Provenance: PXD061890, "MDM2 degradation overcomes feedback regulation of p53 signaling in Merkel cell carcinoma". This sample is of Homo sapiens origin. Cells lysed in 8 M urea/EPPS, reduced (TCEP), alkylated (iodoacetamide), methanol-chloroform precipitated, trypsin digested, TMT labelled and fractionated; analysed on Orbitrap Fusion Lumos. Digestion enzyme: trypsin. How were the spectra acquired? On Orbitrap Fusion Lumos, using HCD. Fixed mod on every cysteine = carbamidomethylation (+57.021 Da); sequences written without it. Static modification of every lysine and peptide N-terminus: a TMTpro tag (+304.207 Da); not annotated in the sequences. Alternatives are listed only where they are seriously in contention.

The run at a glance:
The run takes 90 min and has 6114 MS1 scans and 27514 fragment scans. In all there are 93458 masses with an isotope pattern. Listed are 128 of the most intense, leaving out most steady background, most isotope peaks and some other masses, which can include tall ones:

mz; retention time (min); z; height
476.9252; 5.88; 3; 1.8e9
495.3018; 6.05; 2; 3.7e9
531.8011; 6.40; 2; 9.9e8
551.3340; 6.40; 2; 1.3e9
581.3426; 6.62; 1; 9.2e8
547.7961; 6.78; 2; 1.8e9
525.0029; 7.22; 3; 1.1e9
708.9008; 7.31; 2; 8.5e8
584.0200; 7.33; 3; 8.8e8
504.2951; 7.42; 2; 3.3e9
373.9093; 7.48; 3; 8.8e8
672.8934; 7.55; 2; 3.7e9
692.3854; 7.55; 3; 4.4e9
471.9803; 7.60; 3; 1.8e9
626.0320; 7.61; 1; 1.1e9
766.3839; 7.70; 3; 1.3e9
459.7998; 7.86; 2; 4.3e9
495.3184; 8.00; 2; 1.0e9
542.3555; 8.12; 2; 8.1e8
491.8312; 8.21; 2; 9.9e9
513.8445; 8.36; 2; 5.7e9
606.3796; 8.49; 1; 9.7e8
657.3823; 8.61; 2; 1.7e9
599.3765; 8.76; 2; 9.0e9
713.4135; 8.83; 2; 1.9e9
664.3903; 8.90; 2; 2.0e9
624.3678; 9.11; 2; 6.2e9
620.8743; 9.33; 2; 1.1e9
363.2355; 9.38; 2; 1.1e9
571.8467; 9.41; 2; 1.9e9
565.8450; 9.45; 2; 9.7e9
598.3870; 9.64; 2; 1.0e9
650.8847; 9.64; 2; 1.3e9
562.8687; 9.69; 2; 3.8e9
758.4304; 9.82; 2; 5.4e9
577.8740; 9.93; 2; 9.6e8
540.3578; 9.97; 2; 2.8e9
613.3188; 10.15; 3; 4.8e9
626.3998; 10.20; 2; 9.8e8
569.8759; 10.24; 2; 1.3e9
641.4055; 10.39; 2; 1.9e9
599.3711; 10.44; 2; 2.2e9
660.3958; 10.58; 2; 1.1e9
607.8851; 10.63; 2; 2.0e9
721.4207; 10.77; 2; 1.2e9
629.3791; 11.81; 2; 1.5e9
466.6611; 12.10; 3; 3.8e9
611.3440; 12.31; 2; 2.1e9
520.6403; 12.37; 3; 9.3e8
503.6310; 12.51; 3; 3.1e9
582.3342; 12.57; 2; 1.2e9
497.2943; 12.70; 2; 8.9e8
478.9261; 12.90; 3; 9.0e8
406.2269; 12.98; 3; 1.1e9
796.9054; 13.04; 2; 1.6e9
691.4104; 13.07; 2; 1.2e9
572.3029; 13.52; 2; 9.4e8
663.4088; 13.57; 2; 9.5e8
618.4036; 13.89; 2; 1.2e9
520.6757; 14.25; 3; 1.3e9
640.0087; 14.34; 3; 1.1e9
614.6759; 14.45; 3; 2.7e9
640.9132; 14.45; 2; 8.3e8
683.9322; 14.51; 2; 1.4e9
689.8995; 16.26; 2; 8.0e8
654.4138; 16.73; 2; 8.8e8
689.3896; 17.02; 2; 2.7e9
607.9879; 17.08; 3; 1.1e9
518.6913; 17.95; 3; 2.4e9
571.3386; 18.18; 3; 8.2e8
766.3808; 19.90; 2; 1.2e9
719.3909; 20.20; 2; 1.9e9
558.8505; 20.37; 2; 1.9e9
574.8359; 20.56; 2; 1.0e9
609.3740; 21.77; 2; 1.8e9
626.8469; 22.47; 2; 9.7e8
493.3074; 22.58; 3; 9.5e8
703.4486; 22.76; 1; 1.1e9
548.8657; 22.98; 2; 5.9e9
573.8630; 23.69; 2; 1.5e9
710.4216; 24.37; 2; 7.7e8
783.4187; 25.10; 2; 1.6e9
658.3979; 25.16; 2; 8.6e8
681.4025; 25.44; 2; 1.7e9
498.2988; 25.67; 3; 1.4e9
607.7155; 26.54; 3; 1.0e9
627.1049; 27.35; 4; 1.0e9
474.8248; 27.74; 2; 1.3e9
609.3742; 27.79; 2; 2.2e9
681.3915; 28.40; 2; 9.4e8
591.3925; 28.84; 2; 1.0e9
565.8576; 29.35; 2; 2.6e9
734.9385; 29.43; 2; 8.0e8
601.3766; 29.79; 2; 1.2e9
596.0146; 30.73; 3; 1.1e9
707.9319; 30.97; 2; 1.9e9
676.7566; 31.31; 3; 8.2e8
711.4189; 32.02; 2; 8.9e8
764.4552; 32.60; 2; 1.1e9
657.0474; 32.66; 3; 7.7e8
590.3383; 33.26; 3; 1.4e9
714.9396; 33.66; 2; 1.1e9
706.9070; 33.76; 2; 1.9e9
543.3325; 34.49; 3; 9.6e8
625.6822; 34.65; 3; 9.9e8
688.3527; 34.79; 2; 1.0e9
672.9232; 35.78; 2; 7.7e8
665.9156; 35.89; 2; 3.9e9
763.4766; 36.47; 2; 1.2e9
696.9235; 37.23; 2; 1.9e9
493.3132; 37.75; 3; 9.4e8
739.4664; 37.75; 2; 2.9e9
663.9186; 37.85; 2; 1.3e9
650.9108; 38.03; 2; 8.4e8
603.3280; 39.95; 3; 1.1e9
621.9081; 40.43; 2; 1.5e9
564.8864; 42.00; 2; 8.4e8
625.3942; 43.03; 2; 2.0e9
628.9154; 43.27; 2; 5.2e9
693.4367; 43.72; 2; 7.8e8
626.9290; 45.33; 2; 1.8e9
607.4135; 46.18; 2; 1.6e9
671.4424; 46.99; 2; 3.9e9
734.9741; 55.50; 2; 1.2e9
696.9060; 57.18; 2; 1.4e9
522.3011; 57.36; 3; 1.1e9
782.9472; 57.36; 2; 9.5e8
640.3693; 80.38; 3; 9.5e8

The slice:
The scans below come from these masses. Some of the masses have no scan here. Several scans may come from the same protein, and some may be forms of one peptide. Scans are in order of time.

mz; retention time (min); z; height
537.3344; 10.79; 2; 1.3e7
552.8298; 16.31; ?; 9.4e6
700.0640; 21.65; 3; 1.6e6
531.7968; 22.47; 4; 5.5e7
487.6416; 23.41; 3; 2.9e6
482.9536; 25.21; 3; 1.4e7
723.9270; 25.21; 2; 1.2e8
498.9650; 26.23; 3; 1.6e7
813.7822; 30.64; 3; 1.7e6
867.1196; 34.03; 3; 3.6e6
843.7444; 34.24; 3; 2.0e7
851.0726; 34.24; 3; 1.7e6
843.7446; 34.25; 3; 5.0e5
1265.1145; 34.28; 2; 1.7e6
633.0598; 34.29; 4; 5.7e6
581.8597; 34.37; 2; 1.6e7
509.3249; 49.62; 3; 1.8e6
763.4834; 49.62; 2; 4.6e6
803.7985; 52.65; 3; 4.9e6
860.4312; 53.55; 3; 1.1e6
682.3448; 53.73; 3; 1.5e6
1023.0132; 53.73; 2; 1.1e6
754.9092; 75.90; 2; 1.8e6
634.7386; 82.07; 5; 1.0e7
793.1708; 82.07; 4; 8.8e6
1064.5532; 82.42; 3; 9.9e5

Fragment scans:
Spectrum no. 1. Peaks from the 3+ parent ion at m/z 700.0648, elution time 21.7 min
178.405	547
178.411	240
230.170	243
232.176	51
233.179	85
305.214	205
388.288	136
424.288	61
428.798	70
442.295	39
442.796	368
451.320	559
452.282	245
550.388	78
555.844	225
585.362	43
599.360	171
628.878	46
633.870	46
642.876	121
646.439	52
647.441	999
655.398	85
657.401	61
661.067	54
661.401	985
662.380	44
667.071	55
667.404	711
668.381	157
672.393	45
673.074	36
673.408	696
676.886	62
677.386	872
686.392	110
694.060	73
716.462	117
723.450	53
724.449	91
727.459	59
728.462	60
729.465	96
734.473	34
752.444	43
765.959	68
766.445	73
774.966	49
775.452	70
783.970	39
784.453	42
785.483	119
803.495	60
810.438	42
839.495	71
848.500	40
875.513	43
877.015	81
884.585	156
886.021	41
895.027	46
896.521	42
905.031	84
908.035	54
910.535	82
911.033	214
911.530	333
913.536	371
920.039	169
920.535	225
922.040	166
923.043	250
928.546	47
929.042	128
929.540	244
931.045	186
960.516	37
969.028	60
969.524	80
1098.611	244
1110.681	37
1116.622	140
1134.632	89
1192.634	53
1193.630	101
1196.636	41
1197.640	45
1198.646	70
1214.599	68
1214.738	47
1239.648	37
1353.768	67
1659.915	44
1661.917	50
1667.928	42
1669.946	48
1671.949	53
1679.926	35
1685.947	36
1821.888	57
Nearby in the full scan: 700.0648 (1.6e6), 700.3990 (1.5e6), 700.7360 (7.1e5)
Interpretation: FKPESSS(ph)PVK 50% / FKPESS(ph)SPVK 45%
Matched peaks (top candidate):
- 305.214: cleaved tag
- 424.288: a1
- 442.796: b2^2+
- 451.320: y1
- 452.282: b1
- 550.388: y2
- 555.844: b4^2+
- 599.360: b5^2+
- 633.870: b6-18^2+
- 642.876: b6^2+
- 647.441: y3
- 667.404: p-98^3+
- 677.386: b7-98^2+
- 694.060: p-18^3+
- 716.462: y4-98
- 774.966: y9-98^2+
- 775.452: b9-98^2+
- 803.495: y5-98
- 884.585: b2
- 1110.681: b4
- 1116.622: y8-98
- 1214.599: y8
- 1353.768: b7-98

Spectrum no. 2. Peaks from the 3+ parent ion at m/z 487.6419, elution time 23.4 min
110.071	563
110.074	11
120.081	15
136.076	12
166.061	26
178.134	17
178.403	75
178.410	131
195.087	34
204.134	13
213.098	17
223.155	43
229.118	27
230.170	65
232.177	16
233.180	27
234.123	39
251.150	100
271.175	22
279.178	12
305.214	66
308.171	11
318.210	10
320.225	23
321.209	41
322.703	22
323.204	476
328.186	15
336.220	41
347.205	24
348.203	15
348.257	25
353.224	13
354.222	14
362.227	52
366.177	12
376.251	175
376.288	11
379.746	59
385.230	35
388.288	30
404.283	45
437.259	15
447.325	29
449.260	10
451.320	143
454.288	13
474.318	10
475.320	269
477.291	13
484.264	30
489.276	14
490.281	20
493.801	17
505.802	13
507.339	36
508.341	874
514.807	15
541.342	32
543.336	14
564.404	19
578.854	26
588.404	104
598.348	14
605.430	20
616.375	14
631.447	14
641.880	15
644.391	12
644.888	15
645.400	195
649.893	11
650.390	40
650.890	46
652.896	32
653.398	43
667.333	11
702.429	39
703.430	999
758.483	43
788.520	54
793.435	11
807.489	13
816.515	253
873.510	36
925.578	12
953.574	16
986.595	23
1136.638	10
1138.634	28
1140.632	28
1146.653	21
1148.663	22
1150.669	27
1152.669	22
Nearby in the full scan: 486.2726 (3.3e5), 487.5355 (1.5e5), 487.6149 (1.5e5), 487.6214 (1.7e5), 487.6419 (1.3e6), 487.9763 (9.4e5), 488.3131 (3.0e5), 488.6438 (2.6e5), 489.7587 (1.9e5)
Interpretation: AVLDLHGK 99%
Matched peaks:
- 110.071: H immonium
- 195.087: int(HG)
- 223.155: int(LH-28)
- 229.118: int(LD)
- 251.150: int(LH)
- 305.214: cleaved tag
- 308.171: int(LHG)
- 323.204: y3^2+
- 328.186: int(VLD)
- 348.257: a1
- 366.177: int(DLH)
- 376.251: b1
- 379.746: y4^2+
- 437.259: y5^2+
- 447.325: a2
- 451.320: y1
- 475.320: b2
- 477.291: b6^2+
- 493.801: y6^2+
- 505.802: b7^2+
- 508.341: y2
- 543.336: y7^2+
- 588.404: b3
- 645.400: y3
- 703.430: b4
- 758.483: y4
- 788.520: a5
- 816.515: b5
- 873.510: y5
- 925.578: a6
- 953.574: b6
- 986.595: y6

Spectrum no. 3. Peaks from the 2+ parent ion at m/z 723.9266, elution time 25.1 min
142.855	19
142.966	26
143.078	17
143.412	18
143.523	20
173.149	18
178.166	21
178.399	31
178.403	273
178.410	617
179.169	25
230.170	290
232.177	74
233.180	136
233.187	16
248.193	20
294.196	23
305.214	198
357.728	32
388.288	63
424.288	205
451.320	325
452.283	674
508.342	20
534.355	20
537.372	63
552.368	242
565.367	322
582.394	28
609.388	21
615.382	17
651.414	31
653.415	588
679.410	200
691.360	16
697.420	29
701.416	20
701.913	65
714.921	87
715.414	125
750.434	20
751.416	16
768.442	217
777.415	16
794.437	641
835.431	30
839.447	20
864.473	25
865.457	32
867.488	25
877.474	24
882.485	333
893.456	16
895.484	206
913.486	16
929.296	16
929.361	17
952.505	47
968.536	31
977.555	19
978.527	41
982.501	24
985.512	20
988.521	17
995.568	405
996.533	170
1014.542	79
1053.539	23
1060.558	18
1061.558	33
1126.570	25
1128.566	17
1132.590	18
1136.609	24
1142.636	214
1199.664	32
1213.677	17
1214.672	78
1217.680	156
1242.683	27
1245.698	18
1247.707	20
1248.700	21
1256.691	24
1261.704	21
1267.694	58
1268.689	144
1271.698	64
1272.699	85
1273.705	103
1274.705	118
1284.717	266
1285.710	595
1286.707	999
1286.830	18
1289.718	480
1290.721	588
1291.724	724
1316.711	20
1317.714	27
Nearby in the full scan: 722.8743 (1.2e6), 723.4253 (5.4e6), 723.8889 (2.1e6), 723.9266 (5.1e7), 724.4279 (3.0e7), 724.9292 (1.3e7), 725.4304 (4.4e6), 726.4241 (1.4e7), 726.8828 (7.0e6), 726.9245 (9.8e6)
Interpretation: FLNDTTK 99%
Matched peaks:
- 305.214: cleaved tag
- 424.288: a1
- 451.320: y1
- 452.283: b1
- 534.355: y2-18
- 537.372: a2
- 552.368: y2
- 565.367: b2
- 651.414: a3
- 653.415: y3
- 679.410: b3
- 714.921: p-18^2+
- 715.414: p-17^2+
- 750.434: y4-18
- 751.416: y4-17
- 768.442: y4
- 777.415: b4-17
- 794.437: b4
- 864.473: y5-18
- 865.457: y5-17
- 867.488: a5
- 877.474: b5-18
- 882.485: y5
- 895.484: b5
- 968.536: a6
- 977.555: y6-18
- 978.527: b6-18
- 995.568: y6
- 996.533: b6

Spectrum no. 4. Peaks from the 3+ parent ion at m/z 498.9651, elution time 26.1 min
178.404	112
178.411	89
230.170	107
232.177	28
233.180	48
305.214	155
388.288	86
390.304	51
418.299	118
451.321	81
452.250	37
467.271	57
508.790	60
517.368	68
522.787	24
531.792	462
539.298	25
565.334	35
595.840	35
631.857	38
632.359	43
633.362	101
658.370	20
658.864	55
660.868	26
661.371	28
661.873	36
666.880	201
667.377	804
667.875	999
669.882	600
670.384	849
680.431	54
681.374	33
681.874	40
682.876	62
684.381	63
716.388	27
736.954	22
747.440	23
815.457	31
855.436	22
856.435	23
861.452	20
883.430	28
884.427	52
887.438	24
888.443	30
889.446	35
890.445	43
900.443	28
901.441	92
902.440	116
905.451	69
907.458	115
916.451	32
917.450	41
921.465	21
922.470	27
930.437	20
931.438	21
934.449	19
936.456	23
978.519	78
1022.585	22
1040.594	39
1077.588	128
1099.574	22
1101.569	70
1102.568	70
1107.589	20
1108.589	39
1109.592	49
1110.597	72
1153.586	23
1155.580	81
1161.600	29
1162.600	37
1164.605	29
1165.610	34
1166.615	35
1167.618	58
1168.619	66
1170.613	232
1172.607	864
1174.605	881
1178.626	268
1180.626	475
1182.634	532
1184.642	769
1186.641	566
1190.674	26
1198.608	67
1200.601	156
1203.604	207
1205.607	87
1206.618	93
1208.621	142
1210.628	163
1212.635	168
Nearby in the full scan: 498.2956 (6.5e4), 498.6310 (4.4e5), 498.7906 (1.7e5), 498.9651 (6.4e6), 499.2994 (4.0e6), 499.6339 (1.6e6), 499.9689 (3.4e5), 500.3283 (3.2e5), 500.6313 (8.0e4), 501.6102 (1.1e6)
Interpretation: IVYVNEK with a sodium ion in place of a proton (+21.982 Da); the site is not settled 40%
Matched peaks:
- 305.214: cleaved tag
- 390.304: a1
- 418.299: b1
- 451.321: y1
- 517.368: b2
- 539.298: y6^2+
- 680.431: b3
- 716.388: y3
- 815.457: y4
- 978.519: y5
- 1077.588: y6

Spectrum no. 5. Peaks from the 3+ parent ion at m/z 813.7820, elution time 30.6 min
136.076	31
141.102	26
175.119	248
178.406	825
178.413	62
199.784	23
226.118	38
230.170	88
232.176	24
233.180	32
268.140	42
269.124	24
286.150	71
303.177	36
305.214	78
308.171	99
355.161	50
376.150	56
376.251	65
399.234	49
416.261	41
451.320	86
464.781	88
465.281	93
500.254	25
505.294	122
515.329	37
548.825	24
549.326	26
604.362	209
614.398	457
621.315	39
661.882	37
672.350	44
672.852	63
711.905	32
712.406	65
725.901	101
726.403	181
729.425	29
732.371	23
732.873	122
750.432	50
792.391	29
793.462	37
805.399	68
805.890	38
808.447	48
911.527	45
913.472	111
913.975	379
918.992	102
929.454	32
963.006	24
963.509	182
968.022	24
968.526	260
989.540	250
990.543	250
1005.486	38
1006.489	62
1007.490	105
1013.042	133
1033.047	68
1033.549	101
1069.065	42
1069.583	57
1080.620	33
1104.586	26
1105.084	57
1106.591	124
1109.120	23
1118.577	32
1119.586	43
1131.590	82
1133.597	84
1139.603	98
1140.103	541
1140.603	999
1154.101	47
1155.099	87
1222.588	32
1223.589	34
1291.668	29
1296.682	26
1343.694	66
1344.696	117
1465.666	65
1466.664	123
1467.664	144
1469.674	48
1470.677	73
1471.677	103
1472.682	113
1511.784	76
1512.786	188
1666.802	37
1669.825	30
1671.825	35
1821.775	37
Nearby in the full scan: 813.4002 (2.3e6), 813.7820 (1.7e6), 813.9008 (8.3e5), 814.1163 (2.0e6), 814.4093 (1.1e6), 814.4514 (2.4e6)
Interpretation: AEVPARPAPQEPYDVVLQR 99%
Matched peaks:
- 136.076: Y immonium
- 175.119: y1
- 286.150: y2-17
- 303.177: y2
- 305.214: cleaved tag
- 355.161: int(PQE)
- 376.150: int(PYD)
- 376.251: b1
- 399.234: y3-17
- 416.261: y3
- 464.781: b6^2+
- 465.281: b6^2+ iso1
- 505.294: b2
- 515.329: y4
- 548.825: b8^2+
- 549.326: b8^2+ iso1
- 604.362: b3
- 614.398: y5
- 672.350: y11^2+
- 672.852: y11^2+ iso1
- 725.901: b11^2+
- 729.425: y6
- 911.527: b6-17
- 913.472: b14^2+
- 963.006: b15^2+
- 968.022: y17^2+
- 989.540: y8
- 990.543: y8 iso1
- 1118.577: y9
- 1119.586: y9 iso1
- 1343.694: y11
- 1511.784: y13

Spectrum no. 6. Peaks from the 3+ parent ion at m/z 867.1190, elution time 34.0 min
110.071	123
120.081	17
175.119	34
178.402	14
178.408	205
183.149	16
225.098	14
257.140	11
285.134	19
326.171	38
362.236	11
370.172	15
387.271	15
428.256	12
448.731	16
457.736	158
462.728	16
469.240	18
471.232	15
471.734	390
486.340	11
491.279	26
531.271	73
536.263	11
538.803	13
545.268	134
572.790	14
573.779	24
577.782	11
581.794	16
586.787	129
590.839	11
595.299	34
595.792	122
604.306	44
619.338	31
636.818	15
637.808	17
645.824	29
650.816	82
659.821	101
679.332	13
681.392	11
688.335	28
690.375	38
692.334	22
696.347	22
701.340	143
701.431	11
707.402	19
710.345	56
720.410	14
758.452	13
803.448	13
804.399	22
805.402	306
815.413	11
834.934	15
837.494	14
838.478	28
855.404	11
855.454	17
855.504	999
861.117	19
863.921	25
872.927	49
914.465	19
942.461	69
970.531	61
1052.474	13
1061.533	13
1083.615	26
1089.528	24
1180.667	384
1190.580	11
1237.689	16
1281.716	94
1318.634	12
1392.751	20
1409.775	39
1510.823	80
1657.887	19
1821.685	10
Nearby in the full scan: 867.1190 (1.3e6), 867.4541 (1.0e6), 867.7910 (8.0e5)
Interpretation: GEQADHFTQTPLDPGSQVLVR 99%
Matched peaks:
- 110.071: H immonium
- 120.081: F immonium
- 175.119: y1
- 257.140: int(HF-28)
- 285.134: int(HF)
- 326.171: int(PLD)
- 362.236: b1
- 370.172: int(PGSQ)
- 387.271: y3
- 428.256: y8^2+
- 462.728: b6-18^2+
- 469.240: int(PGSQV)
- 471.734: b6^2+
- 486.340: y4
- 491.279: b2
- 536.263: b7-18^2+
- 545.268: b7^2+
- 586.787: b8-18^2+
- 590.839: y11^2+
- 595.792: b8^2+
- 619.338: b3
- 650.816: b9-18^2+
- 659.821: b9^2+
- 690.375: b4
- 701.340: b10-18^2+
- 701.431: y6
- 710.345: b10^2+
- 758.452: y7
- 805.402: b5
- 815.413: b12^2+
- 837.494: y8-18
- 838.478: y8-17
- 855.504: y8
- 861.117: p-18^3+
- 863.921: b13-18^2+
- 872.927: b13^2+
- 914.465: a6
- 942.461: b6
- 970.531: y9
- 1061.533: a7
- 1083.615: y10
- 1089.528: b7
- 1180.667: y11
- 1190.580: b8
- 1281.716: y12
- 1318.634: b9
- 1392.751: y13-17
- 1409.775: y13
- 1510.823: y14
- 1657.887: y15

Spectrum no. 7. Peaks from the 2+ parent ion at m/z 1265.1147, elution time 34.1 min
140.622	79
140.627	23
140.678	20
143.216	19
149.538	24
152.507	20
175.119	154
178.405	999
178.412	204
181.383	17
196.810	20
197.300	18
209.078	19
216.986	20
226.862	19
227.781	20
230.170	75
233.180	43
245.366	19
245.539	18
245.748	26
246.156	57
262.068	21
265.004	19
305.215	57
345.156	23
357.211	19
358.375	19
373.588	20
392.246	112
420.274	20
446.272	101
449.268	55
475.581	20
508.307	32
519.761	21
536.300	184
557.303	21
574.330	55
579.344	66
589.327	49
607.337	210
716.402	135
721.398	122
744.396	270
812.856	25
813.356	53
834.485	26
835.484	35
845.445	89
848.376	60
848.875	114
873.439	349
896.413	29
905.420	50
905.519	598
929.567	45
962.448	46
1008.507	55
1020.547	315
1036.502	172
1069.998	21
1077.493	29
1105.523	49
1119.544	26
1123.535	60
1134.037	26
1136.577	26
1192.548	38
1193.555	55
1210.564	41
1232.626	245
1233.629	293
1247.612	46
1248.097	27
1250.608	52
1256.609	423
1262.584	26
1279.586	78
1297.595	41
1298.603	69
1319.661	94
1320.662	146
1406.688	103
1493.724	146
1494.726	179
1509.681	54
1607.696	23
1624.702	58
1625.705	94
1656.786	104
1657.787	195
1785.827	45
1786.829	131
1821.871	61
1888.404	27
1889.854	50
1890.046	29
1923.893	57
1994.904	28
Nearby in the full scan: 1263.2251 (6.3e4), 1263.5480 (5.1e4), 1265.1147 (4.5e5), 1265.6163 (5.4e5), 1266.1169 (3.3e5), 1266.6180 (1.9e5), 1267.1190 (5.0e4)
Interpretation: SGSAHEYSSSPDDAIFQSLAR 99%
Matched peaks:
- 175.119: y1
- 246.156: y2
- 305.215: cleaved tag
- 392.246: b1
- 446.272: y4
- 449.268: b2
- 508.307: a3
- 536.300: b3
- 557.303: y5-17
- 574.330: y5
- 579.344: a4
- 589.327: b4-18
- 607.337: b4
- 716.402: a5
- 721.398: y6
- 744.396: b5
- 812.856: b13^2+
- 834.485: y7
- 845.445: a6
- 848.376: b14^2+
- 848.875: b14^2+ iso1
- 873.439: b6
- 905.519: y8
- 1008.507: a7
- 1020.547: y9
- 1036.502: b7
- 1077.493: b18-17^2+
- 1105.523: b8-18
- 1123.535: b8
- 1192.548: b9-18
- 1193.555: b9-18 iso1
- 1210.564: b9
- 1232.626: y11
- 1233.629: y11 iso1
- 1256.609: p-17^2+
- 1279.586: b10-18
- 1297.595: b10
- 1319.661: y12
- 1320.662: y12 iso1
- 1406.688: y13
- 1493.724: y14
- 1494.726: y14 iso1
- 1509.681: b12
- 1624.702: b13
- 1625.705: b13 iso1
- 1656.786: y15
- 1657.787: y15 iso1
- 1785.827: y16

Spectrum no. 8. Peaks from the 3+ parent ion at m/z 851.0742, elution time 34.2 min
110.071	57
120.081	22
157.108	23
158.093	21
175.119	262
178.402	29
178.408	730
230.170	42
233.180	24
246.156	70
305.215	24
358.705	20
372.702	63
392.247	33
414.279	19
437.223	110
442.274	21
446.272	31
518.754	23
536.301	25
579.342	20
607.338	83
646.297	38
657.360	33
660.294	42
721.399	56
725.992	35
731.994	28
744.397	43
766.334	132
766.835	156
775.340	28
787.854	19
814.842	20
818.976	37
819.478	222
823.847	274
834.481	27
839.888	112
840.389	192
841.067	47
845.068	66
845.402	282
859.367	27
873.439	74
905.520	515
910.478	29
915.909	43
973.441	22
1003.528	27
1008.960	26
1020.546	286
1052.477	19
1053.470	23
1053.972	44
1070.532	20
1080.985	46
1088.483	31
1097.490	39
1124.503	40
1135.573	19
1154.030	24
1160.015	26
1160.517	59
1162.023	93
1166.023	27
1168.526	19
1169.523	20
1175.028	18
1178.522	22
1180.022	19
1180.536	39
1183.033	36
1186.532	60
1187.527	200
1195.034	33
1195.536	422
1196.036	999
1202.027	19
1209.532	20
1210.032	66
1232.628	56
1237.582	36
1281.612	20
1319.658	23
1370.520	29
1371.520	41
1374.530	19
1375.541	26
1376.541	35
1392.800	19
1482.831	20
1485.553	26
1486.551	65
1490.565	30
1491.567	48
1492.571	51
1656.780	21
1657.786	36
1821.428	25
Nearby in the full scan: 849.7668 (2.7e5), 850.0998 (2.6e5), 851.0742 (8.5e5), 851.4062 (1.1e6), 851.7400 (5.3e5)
Interpretation: no peptide assigned

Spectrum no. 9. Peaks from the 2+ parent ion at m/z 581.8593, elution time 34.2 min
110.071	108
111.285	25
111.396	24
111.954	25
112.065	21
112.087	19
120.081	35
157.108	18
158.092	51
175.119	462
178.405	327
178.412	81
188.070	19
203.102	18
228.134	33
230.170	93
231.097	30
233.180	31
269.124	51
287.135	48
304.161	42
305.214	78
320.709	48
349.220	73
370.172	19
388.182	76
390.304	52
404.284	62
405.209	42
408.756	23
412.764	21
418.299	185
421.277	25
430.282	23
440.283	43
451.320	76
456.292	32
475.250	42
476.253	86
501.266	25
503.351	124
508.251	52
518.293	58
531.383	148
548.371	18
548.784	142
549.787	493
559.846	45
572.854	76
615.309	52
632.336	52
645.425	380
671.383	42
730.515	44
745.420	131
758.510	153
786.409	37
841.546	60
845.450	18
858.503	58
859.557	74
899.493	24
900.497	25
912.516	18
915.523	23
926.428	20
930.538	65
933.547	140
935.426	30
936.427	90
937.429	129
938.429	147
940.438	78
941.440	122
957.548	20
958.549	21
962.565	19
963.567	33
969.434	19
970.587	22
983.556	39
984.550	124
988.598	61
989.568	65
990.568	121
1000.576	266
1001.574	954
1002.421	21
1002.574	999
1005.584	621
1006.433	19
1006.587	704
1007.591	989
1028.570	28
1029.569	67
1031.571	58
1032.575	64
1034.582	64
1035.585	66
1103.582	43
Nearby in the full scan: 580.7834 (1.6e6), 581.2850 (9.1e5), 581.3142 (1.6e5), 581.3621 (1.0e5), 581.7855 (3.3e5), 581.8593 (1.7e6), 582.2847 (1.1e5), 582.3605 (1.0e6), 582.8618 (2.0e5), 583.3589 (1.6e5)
Interpretation: LLNLTER 90% / ILNLTER 5%
Matched peaks (top candidate):
- 112.087: R-17 immonium
- 157.108: y1-18
- 158.092: y1-17
- 175.119: y1
- 287.135: y2-17
- 304.161: y2
- 305.214: cleaved tag
- 388.182: y3-17
- 390.304: a1
- 405.209: y3
- 418.299: b1
- 501.266: y4-17
- 518.293: y4
- 531.383: b2
- 572.854: p-18^2+
- 615.309: y5-17
- 632.336: y5
- 645.425: b3
- 730.515: a4
- 745.420: y6
- 758.510: b4
- 841.546: b5-18
- 859.557: b5
- 970.587: b6-18
- 988.598: b6

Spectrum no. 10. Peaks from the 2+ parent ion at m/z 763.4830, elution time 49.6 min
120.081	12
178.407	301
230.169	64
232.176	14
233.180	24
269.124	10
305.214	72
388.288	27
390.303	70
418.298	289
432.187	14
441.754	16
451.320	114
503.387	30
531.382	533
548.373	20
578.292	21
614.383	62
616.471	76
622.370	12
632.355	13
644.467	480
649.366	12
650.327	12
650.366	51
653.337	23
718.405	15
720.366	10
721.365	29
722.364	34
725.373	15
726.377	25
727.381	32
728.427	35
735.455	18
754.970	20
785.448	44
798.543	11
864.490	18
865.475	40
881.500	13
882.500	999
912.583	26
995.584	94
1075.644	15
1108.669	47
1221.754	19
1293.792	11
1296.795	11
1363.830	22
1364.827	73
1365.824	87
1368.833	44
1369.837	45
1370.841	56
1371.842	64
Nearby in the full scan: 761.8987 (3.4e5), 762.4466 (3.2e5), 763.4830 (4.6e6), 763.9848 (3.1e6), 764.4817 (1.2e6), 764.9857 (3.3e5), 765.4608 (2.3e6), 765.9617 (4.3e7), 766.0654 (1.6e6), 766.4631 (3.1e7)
Interpretation: LLIPGNYK 99%
Matched peaks:
- 269.124: int(PGN)
- 305.214: cleaved tag
- 390.303: a1
- 418.298: b1
- 432.187: int(PGNY)
- 441.754: y5^2+
- 451.320: y1
- 503.387: a2
- 531.382: b2
- 614.383: y2
- 616.471: a3
- 644.467: b3
- 728.427: y3
- 754.970: p-17^2+
- 785.448: y4
- 798.543: b5
- 865.475: y5-17
- 882.500: y5
- 912.583: b6
- 995.584: y6
- 1075.644: b7
- 1108.669: y7

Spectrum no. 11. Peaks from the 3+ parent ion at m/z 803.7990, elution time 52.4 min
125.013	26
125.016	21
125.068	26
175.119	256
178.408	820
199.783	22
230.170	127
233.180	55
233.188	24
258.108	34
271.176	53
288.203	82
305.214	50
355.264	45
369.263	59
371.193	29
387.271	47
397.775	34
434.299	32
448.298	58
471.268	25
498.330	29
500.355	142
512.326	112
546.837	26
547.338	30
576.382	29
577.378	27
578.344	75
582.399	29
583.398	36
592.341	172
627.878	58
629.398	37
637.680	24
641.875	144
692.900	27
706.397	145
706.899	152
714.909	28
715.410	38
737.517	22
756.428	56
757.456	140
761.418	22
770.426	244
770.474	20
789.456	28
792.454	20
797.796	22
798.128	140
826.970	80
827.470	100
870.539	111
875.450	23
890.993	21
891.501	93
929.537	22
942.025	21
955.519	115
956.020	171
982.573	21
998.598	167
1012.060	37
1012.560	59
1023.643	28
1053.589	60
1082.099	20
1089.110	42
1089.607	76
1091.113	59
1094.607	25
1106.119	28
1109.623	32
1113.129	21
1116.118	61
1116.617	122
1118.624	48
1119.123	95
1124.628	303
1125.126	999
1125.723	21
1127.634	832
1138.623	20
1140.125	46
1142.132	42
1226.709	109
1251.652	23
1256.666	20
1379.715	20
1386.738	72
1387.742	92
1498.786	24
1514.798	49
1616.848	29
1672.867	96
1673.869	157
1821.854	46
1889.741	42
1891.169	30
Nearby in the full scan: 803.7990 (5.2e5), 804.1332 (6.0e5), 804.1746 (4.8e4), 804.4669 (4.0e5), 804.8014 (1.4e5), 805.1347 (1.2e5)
Interpretation: KGTQCVEQIQELVLR 99%
Matched peaks:
- 175.119: y1
- 258.108: int(EQ)
- 271.176: y2-17
- 288.203: y2
- 305.214: cleaved tag
- 369.263: b1^2+
- 371.193: int(EQI)
- 387.271: y3
- 397.775: b2^2+
- 448.298: b3^2+
- 500.355: y4
- 512.326: b4^2+
- 592.341: b5^2+
- 629.398: y5
- 641.875: b6^2+
- 706.397: b7^2+
- 706.899: b7^2+ iso1
- 737.517: b1
- 757.456: y6
- 761.418: b8-18^2+
- 770.426: b8^2+
- 797.796: p-18^3+
- 798.128: p-17^3+
- 826.970: b9^2+
- 827.470: b9^2+ iso1
- 870.539: y7
- 890.993: b10^2+
- 955.519: b11^2+
- 956.020: b11^2+ iso1
- 998.598: y8
- 1012.060: b12^2+
- 1012.560: b12^2+ iso1
- 1023.643: b4
- 1109.623: y9-18
- 1127.634: y9
- 1226.709: y10
- 1386.738: y11
- 1387.742: y11 iso1
- 1514.798: y12
- 1672.867: y14
- 1673.869: y14 iso1

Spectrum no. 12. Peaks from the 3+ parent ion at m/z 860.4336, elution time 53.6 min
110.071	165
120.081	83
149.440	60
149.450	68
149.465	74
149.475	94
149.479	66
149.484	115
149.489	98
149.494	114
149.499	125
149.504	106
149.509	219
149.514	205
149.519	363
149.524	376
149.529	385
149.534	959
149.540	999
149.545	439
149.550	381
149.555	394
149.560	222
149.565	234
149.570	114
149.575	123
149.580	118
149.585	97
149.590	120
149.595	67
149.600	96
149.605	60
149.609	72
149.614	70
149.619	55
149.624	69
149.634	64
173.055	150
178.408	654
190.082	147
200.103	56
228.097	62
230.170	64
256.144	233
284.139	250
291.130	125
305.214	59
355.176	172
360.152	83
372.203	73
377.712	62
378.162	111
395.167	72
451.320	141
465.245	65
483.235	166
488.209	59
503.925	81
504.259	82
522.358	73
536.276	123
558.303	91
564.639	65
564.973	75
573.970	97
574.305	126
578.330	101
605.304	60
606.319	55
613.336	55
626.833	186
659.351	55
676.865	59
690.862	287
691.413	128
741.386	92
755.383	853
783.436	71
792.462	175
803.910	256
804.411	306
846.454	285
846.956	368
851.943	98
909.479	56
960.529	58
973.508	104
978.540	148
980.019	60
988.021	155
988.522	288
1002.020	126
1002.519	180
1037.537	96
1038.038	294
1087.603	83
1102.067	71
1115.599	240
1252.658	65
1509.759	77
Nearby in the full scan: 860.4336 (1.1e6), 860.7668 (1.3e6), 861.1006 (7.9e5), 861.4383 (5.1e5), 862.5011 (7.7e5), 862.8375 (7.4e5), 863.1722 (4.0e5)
Interpretation: no confident match

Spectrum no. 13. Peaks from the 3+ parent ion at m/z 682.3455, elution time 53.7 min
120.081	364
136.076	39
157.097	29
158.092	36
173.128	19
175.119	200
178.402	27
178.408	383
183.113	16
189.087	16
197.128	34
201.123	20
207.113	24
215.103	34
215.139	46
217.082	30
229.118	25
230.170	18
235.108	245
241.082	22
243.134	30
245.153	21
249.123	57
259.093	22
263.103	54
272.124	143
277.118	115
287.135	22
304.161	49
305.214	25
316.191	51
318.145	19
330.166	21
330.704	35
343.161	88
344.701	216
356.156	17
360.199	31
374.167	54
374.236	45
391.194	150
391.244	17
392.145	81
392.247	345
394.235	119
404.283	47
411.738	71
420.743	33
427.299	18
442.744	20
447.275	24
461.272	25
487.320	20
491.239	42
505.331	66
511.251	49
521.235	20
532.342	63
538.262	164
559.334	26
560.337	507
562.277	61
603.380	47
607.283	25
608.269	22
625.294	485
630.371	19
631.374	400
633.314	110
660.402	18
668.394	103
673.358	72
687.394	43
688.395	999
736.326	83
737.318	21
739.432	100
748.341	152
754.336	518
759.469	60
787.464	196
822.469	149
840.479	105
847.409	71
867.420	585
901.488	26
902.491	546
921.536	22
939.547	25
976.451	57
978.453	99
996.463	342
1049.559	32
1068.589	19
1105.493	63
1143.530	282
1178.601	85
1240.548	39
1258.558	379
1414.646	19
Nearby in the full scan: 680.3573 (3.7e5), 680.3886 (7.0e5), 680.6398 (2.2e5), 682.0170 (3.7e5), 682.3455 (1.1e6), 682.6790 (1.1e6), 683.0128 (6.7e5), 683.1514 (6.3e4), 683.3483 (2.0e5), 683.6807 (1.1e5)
Interpretation: SPAAGVDFELESFSER 99%
Matched peaks:
- 120.081: F immonium
- 157.097: int(GV)
- 158.092: y1-17
- 175.119: y1
- 189.087: int(ES-28)
- 207.113: int(SF-28)
- 215.103: int(VD)
- 215.139: int(EL-28)
- 217.082: int(ES)
- 235.108: int(SF)
- 243.134: int(EL)
- 249.123: int(FE-28)
- 263.103: int(DF)
- 272.124: int(GVD)
- 277.118: int(FE)
- 287.135: y2-17
- 304.161: y2
- 305.214: cleaved tag
- 330.166: int(LES)
- 343.161: int(AGVD)
- 374.167: y3-17
- 391.194: y3
- 392.145: int(DFE)
- 392.247: b1
- 511.251: int(PAAGVD)
- 521.235: y4-17
- 532.342: a3
- 538.262: y4
- 560.337: b3
- 603.380: a4
- 607.283: y5-18
- 608.269: y5-17
- 625.294: y5
- 631.374: b4
- 660.402: a5
- 688.395: b5
- 736.326: y6-18
- 754.336: y6
- 759.469: a6
- 787.464: b6
- 867.420: y7
- 902.491: b7
- 978.453: y8-18
- 996.463: y8
- 1049.559: b8
- 1143.530: y9
- 1178.601: b9
- 1240.548: y10-18
- 1258.558: y10
- 1414.646: y12

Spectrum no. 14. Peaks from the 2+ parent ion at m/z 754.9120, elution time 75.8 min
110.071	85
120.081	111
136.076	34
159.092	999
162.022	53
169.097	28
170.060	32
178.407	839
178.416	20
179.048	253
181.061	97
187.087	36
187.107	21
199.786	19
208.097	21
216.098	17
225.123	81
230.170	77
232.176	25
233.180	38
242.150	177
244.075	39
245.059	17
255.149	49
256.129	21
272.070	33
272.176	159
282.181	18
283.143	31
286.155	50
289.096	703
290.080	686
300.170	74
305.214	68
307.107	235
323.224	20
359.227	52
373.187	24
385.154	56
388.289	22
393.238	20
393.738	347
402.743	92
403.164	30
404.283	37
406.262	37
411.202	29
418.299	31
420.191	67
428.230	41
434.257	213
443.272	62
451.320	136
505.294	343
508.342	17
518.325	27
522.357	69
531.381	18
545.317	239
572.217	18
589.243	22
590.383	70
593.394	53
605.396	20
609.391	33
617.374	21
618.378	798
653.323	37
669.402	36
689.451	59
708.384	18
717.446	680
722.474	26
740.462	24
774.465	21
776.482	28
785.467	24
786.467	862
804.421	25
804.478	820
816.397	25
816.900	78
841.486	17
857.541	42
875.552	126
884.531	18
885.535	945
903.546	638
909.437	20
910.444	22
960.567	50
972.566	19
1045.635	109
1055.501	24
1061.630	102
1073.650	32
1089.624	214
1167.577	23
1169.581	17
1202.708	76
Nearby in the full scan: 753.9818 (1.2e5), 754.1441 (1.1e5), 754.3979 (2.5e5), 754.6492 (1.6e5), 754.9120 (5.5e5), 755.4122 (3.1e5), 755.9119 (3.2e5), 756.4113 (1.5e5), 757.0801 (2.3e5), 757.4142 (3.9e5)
Interpretation: EALVSVWLQC 99%
Matched peaks:
- 159.092: W immonium
- 169.097: int(VS-18)
- 179.048: y1
- 187.107: int(VS)
- 242.150: int(LQ)
- 272.176: int(WL-28)
- 286.155: int(VW)
- 289.096: y2-18
- 290.080: y2-17
- 300.170: int(WL)
- 305.214: cleaved tag
- 307.107: y2
- 373.187: int(SVW)
- 403.164: y3-17
- 406.262: a1
- 420.191: y3
- 428.230: int(WLQ)
- 434.257: b1
- 505.294: b2
- 589.243: y4-17
- 590.383: a3
- 618.378: b3
- 689.451: a4
- 717.446: b4
- 776.482: a5
- 786.467: b5-18
- 804.478: b5
- 875.552: a6
- 885.535: b6-18
- 903.546: b6
- 1061.630: a7
- 1089.624: b7
- 1202.708: b8

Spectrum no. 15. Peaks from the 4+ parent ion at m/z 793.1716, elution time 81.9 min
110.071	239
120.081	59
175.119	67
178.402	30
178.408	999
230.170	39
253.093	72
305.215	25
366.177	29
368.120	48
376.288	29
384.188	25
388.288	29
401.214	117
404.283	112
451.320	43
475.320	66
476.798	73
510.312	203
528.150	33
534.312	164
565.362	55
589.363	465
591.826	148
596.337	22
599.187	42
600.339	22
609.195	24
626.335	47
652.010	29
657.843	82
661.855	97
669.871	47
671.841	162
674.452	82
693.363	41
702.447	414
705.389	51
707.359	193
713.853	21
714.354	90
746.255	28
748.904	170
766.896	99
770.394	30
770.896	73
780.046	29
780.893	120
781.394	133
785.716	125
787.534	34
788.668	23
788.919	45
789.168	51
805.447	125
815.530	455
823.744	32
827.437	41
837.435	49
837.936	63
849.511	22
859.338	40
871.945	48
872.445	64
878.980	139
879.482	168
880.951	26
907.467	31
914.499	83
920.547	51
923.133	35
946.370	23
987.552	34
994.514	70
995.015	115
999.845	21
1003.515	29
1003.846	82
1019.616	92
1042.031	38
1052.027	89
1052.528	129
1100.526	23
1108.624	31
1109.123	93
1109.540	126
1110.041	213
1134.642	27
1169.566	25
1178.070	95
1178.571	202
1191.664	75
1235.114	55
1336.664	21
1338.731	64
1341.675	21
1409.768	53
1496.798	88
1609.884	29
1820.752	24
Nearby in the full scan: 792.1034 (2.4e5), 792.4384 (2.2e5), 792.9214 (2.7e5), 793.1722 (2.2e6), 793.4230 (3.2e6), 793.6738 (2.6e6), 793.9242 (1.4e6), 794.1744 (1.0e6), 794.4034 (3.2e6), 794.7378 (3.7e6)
Interpretation: VANILHDDCAFLSAFGDVSKPER 99%
Matched peaks:
- 110.071: H immonium
- 120.081: F immonium
- 175.119: y1
- 253.093: int(HD)
- 305.215: cleaved tag
- 366.177: int(LHD)
- 368.120: int(HDD)
- 376.288: a1
- 384.188: y3-17
- 401.214: y3
- 404.283: b1
- 475.320: b2
- 476.798: b6^2+
- 510.312: y6^2+
- 528.150: int(HDDC)
- 534.312: b7^2+
- 589.363: b3
- 591.826: b8^2+
- 596.337: y8^2+
- 669.871: y9^2+
- 671.841: b9^2+
- 674.452: a4
- 702.447: b4
- 705.389: y10^2+
- 707.359: b10^2+
- 748.904: y11^2+
- 780.893: b11^2+
- 781.394: b11^2+ iso1
- 785.716: y18^3+
- 787.534: a5
- 788.668: p-18^4+
- 788.919: p-17^4+
- 789.168: p-17^4+ iso1
- 805.447: y12^2+
- 815.530: b5
- 837.435: b12^2+
- 837.936: b12^2+ iso1
- 871.945: b13-18^2+
- 872.445: b13-17^2+
- 878.980: y13^2+
- 879.482: y13^2+ iso1
- 880.951: b13^2+
- 907.467: b14-18^2+
- 914.499: y14^2+
- 920.547: y5
- 994.514: y15^2+
- 995.015: y15^2+ iso1
- 1019.616: y6
- 1052.027: y16^2+
- 1052.528: y16^2+ iso1
- 1100.526: y17-18^2+
- 1109.540: y17^2+
- 1110.041: y17^2+ iso1
- 1134.642: y7
- 1169.566: y18-17^2+
- 1178.070: y18^2+
- 1178.571: y18^2+ iso1
- 1191.664: y8
- 1338.731: y9
- 1409.768: y10
- 1496.798: y11
- 1609.884: y12

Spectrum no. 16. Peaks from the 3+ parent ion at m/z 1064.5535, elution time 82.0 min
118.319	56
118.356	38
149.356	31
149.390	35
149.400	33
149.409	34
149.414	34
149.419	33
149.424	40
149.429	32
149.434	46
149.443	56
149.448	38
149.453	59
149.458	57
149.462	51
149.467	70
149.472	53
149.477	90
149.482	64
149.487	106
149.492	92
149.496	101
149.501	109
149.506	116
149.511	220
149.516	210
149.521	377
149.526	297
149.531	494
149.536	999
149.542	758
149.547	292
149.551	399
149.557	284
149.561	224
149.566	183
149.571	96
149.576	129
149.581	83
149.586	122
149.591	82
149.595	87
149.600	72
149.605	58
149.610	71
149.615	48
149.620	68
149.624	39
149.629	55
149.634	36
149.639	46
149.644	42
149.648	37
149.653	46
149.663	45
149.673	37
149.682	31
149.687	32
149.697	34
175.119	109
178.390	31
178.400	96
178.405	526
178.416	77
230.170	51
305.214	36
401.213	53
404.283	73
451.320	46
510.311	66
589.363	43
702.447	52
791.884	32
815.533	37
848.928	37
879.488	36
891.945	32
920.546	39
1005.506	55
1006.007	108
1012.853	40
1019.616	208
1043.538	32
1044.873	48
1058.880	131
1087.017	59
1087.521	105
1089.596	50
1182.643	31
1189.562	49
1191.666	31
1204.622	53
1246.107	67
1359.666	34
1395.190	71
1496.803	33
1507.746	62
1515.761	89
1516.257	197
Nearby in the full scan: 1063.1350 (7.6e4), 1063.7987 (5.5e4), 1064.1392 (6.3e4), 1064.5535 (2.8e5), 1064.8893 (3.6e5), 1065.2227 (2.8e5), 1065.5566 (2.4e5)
Interpretation: VANILHDDCAFLSAFGDVSKPER plus a sodium ion in place of a proton (+21.982 Da), site not determined 40%
Matched peaks:
- 175.119: y1
- 305.214: cleaved tag
- 401.213: y3
- 404.283: b1
- 510.311: y6^2+
- 589.363: b3
- 702.447: b4
- 791.884: b11^2+
- 815.533: b5
- 891.945: b13^2+
- 920.546: y5
- 1019.616: y6
- 1058.880: p-17^3+
- 1087.017: b17^2+
- 1087.521: b17^2+ iso1
- 1089.596: b7
- 1191.666: y8
- 1204.622: b8
- 1496.803: y11

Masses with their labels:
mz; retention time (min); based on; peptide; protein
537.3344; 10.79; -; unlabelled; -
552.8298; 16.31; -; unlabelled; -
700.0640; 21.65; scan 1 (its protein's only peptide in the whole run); FKPESSS(ph)PVK (site uncertain); MAGI3 (rests on one peptide)
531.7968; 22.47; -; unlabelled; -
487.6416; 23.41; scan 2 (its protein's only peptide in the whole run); AVLDLHGK; PABPC5 (rests on one peptide)
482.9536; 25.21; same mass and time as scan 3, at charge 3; FLNDTTK; BCCIP
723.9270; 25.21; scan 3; FLNDTTK; BCCIP
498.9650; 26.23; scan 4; IVYVNEK and a sodium ion in place of a proton (+21.982 Da), position not fixed by the fragments (only a guess); CPE, if the peptide is right
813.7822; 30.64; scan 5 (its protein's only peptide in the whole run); AEVPARPAPQEPYDVVLQR; MAGI3 (rests on one peptide)
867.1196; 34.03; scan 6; GEQADHFTQTPLDPGSQVLVR; AARSD1
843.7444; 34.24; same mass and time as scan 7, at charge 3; SGSAHEYSSSPDDAIFQSLAR; CPE
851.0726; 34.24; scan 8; unlabelled; -
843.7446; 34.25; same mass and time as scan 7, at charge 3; SGSAHEYSSSPDDAIFQSLAR; CPE
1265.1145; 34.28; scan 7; SGSAHEYSSSPDDAIFQSLAR; CPE
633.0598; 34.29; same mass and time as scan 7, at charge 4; SGSAHEYSSSPDDAIFQSLAR; CPE
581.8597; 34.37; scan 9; LLNLTER; BCCIP (or a close relative)
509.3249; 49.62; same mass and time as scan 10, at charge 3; LLIPGNYK; CPE
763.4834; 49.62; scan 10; LLIPGNYK; CPE
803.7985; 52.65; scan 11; KGTQCVEQIQELVLR; BCCIP
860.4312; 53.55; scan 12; unlabelled; -
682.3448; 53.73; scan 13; SPAAGVDFELESFSER; CPE
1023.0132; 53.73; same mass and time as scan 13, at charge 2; SPAAGVDFELESFSER; CPE
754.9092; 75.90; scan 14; EALVSVWLQC; CPE
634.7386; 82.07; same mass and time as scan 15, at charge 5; VANILHDDCAFLSAFGDVSKPER; ERP44
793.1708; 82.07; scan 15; VANILHDDCAFLSAFGDVSKPER; ERP44
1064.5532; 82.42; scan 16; VANILHDDCAFLSAFGDVSKPER, carrying a sodium ion in place of a proton (+21.982 Da) at an undetermined site (only a guess); ERP44, if the peptide is right

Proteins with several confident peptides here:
- Scans 1 and 5: 2 peptides of Membrane-associated guanylate kinase, WW and PDZ domain-containing protein 3 (MAGI3, Q5TCQ9). These scans cover residues 838-856 and 1444-1453 of its 1481 residues.
- Scans 3, 9 and 11: 3 peptides of BRCA2 and CDKN1A-interacting protein (BCCIP, Q9P287). These scans cover residues 130-151 and 168-174 of its 314 residues. 1 of the peptides could also come from a close relative.
- Scans 7, 10, 13 and 14: 4 peptides of Carboxypeptidase E (CPE, P16870). These scans cover residues 61-70, 263-283, 413-420 and 440-455 of its 476 residues. Scan 4 may belong here too.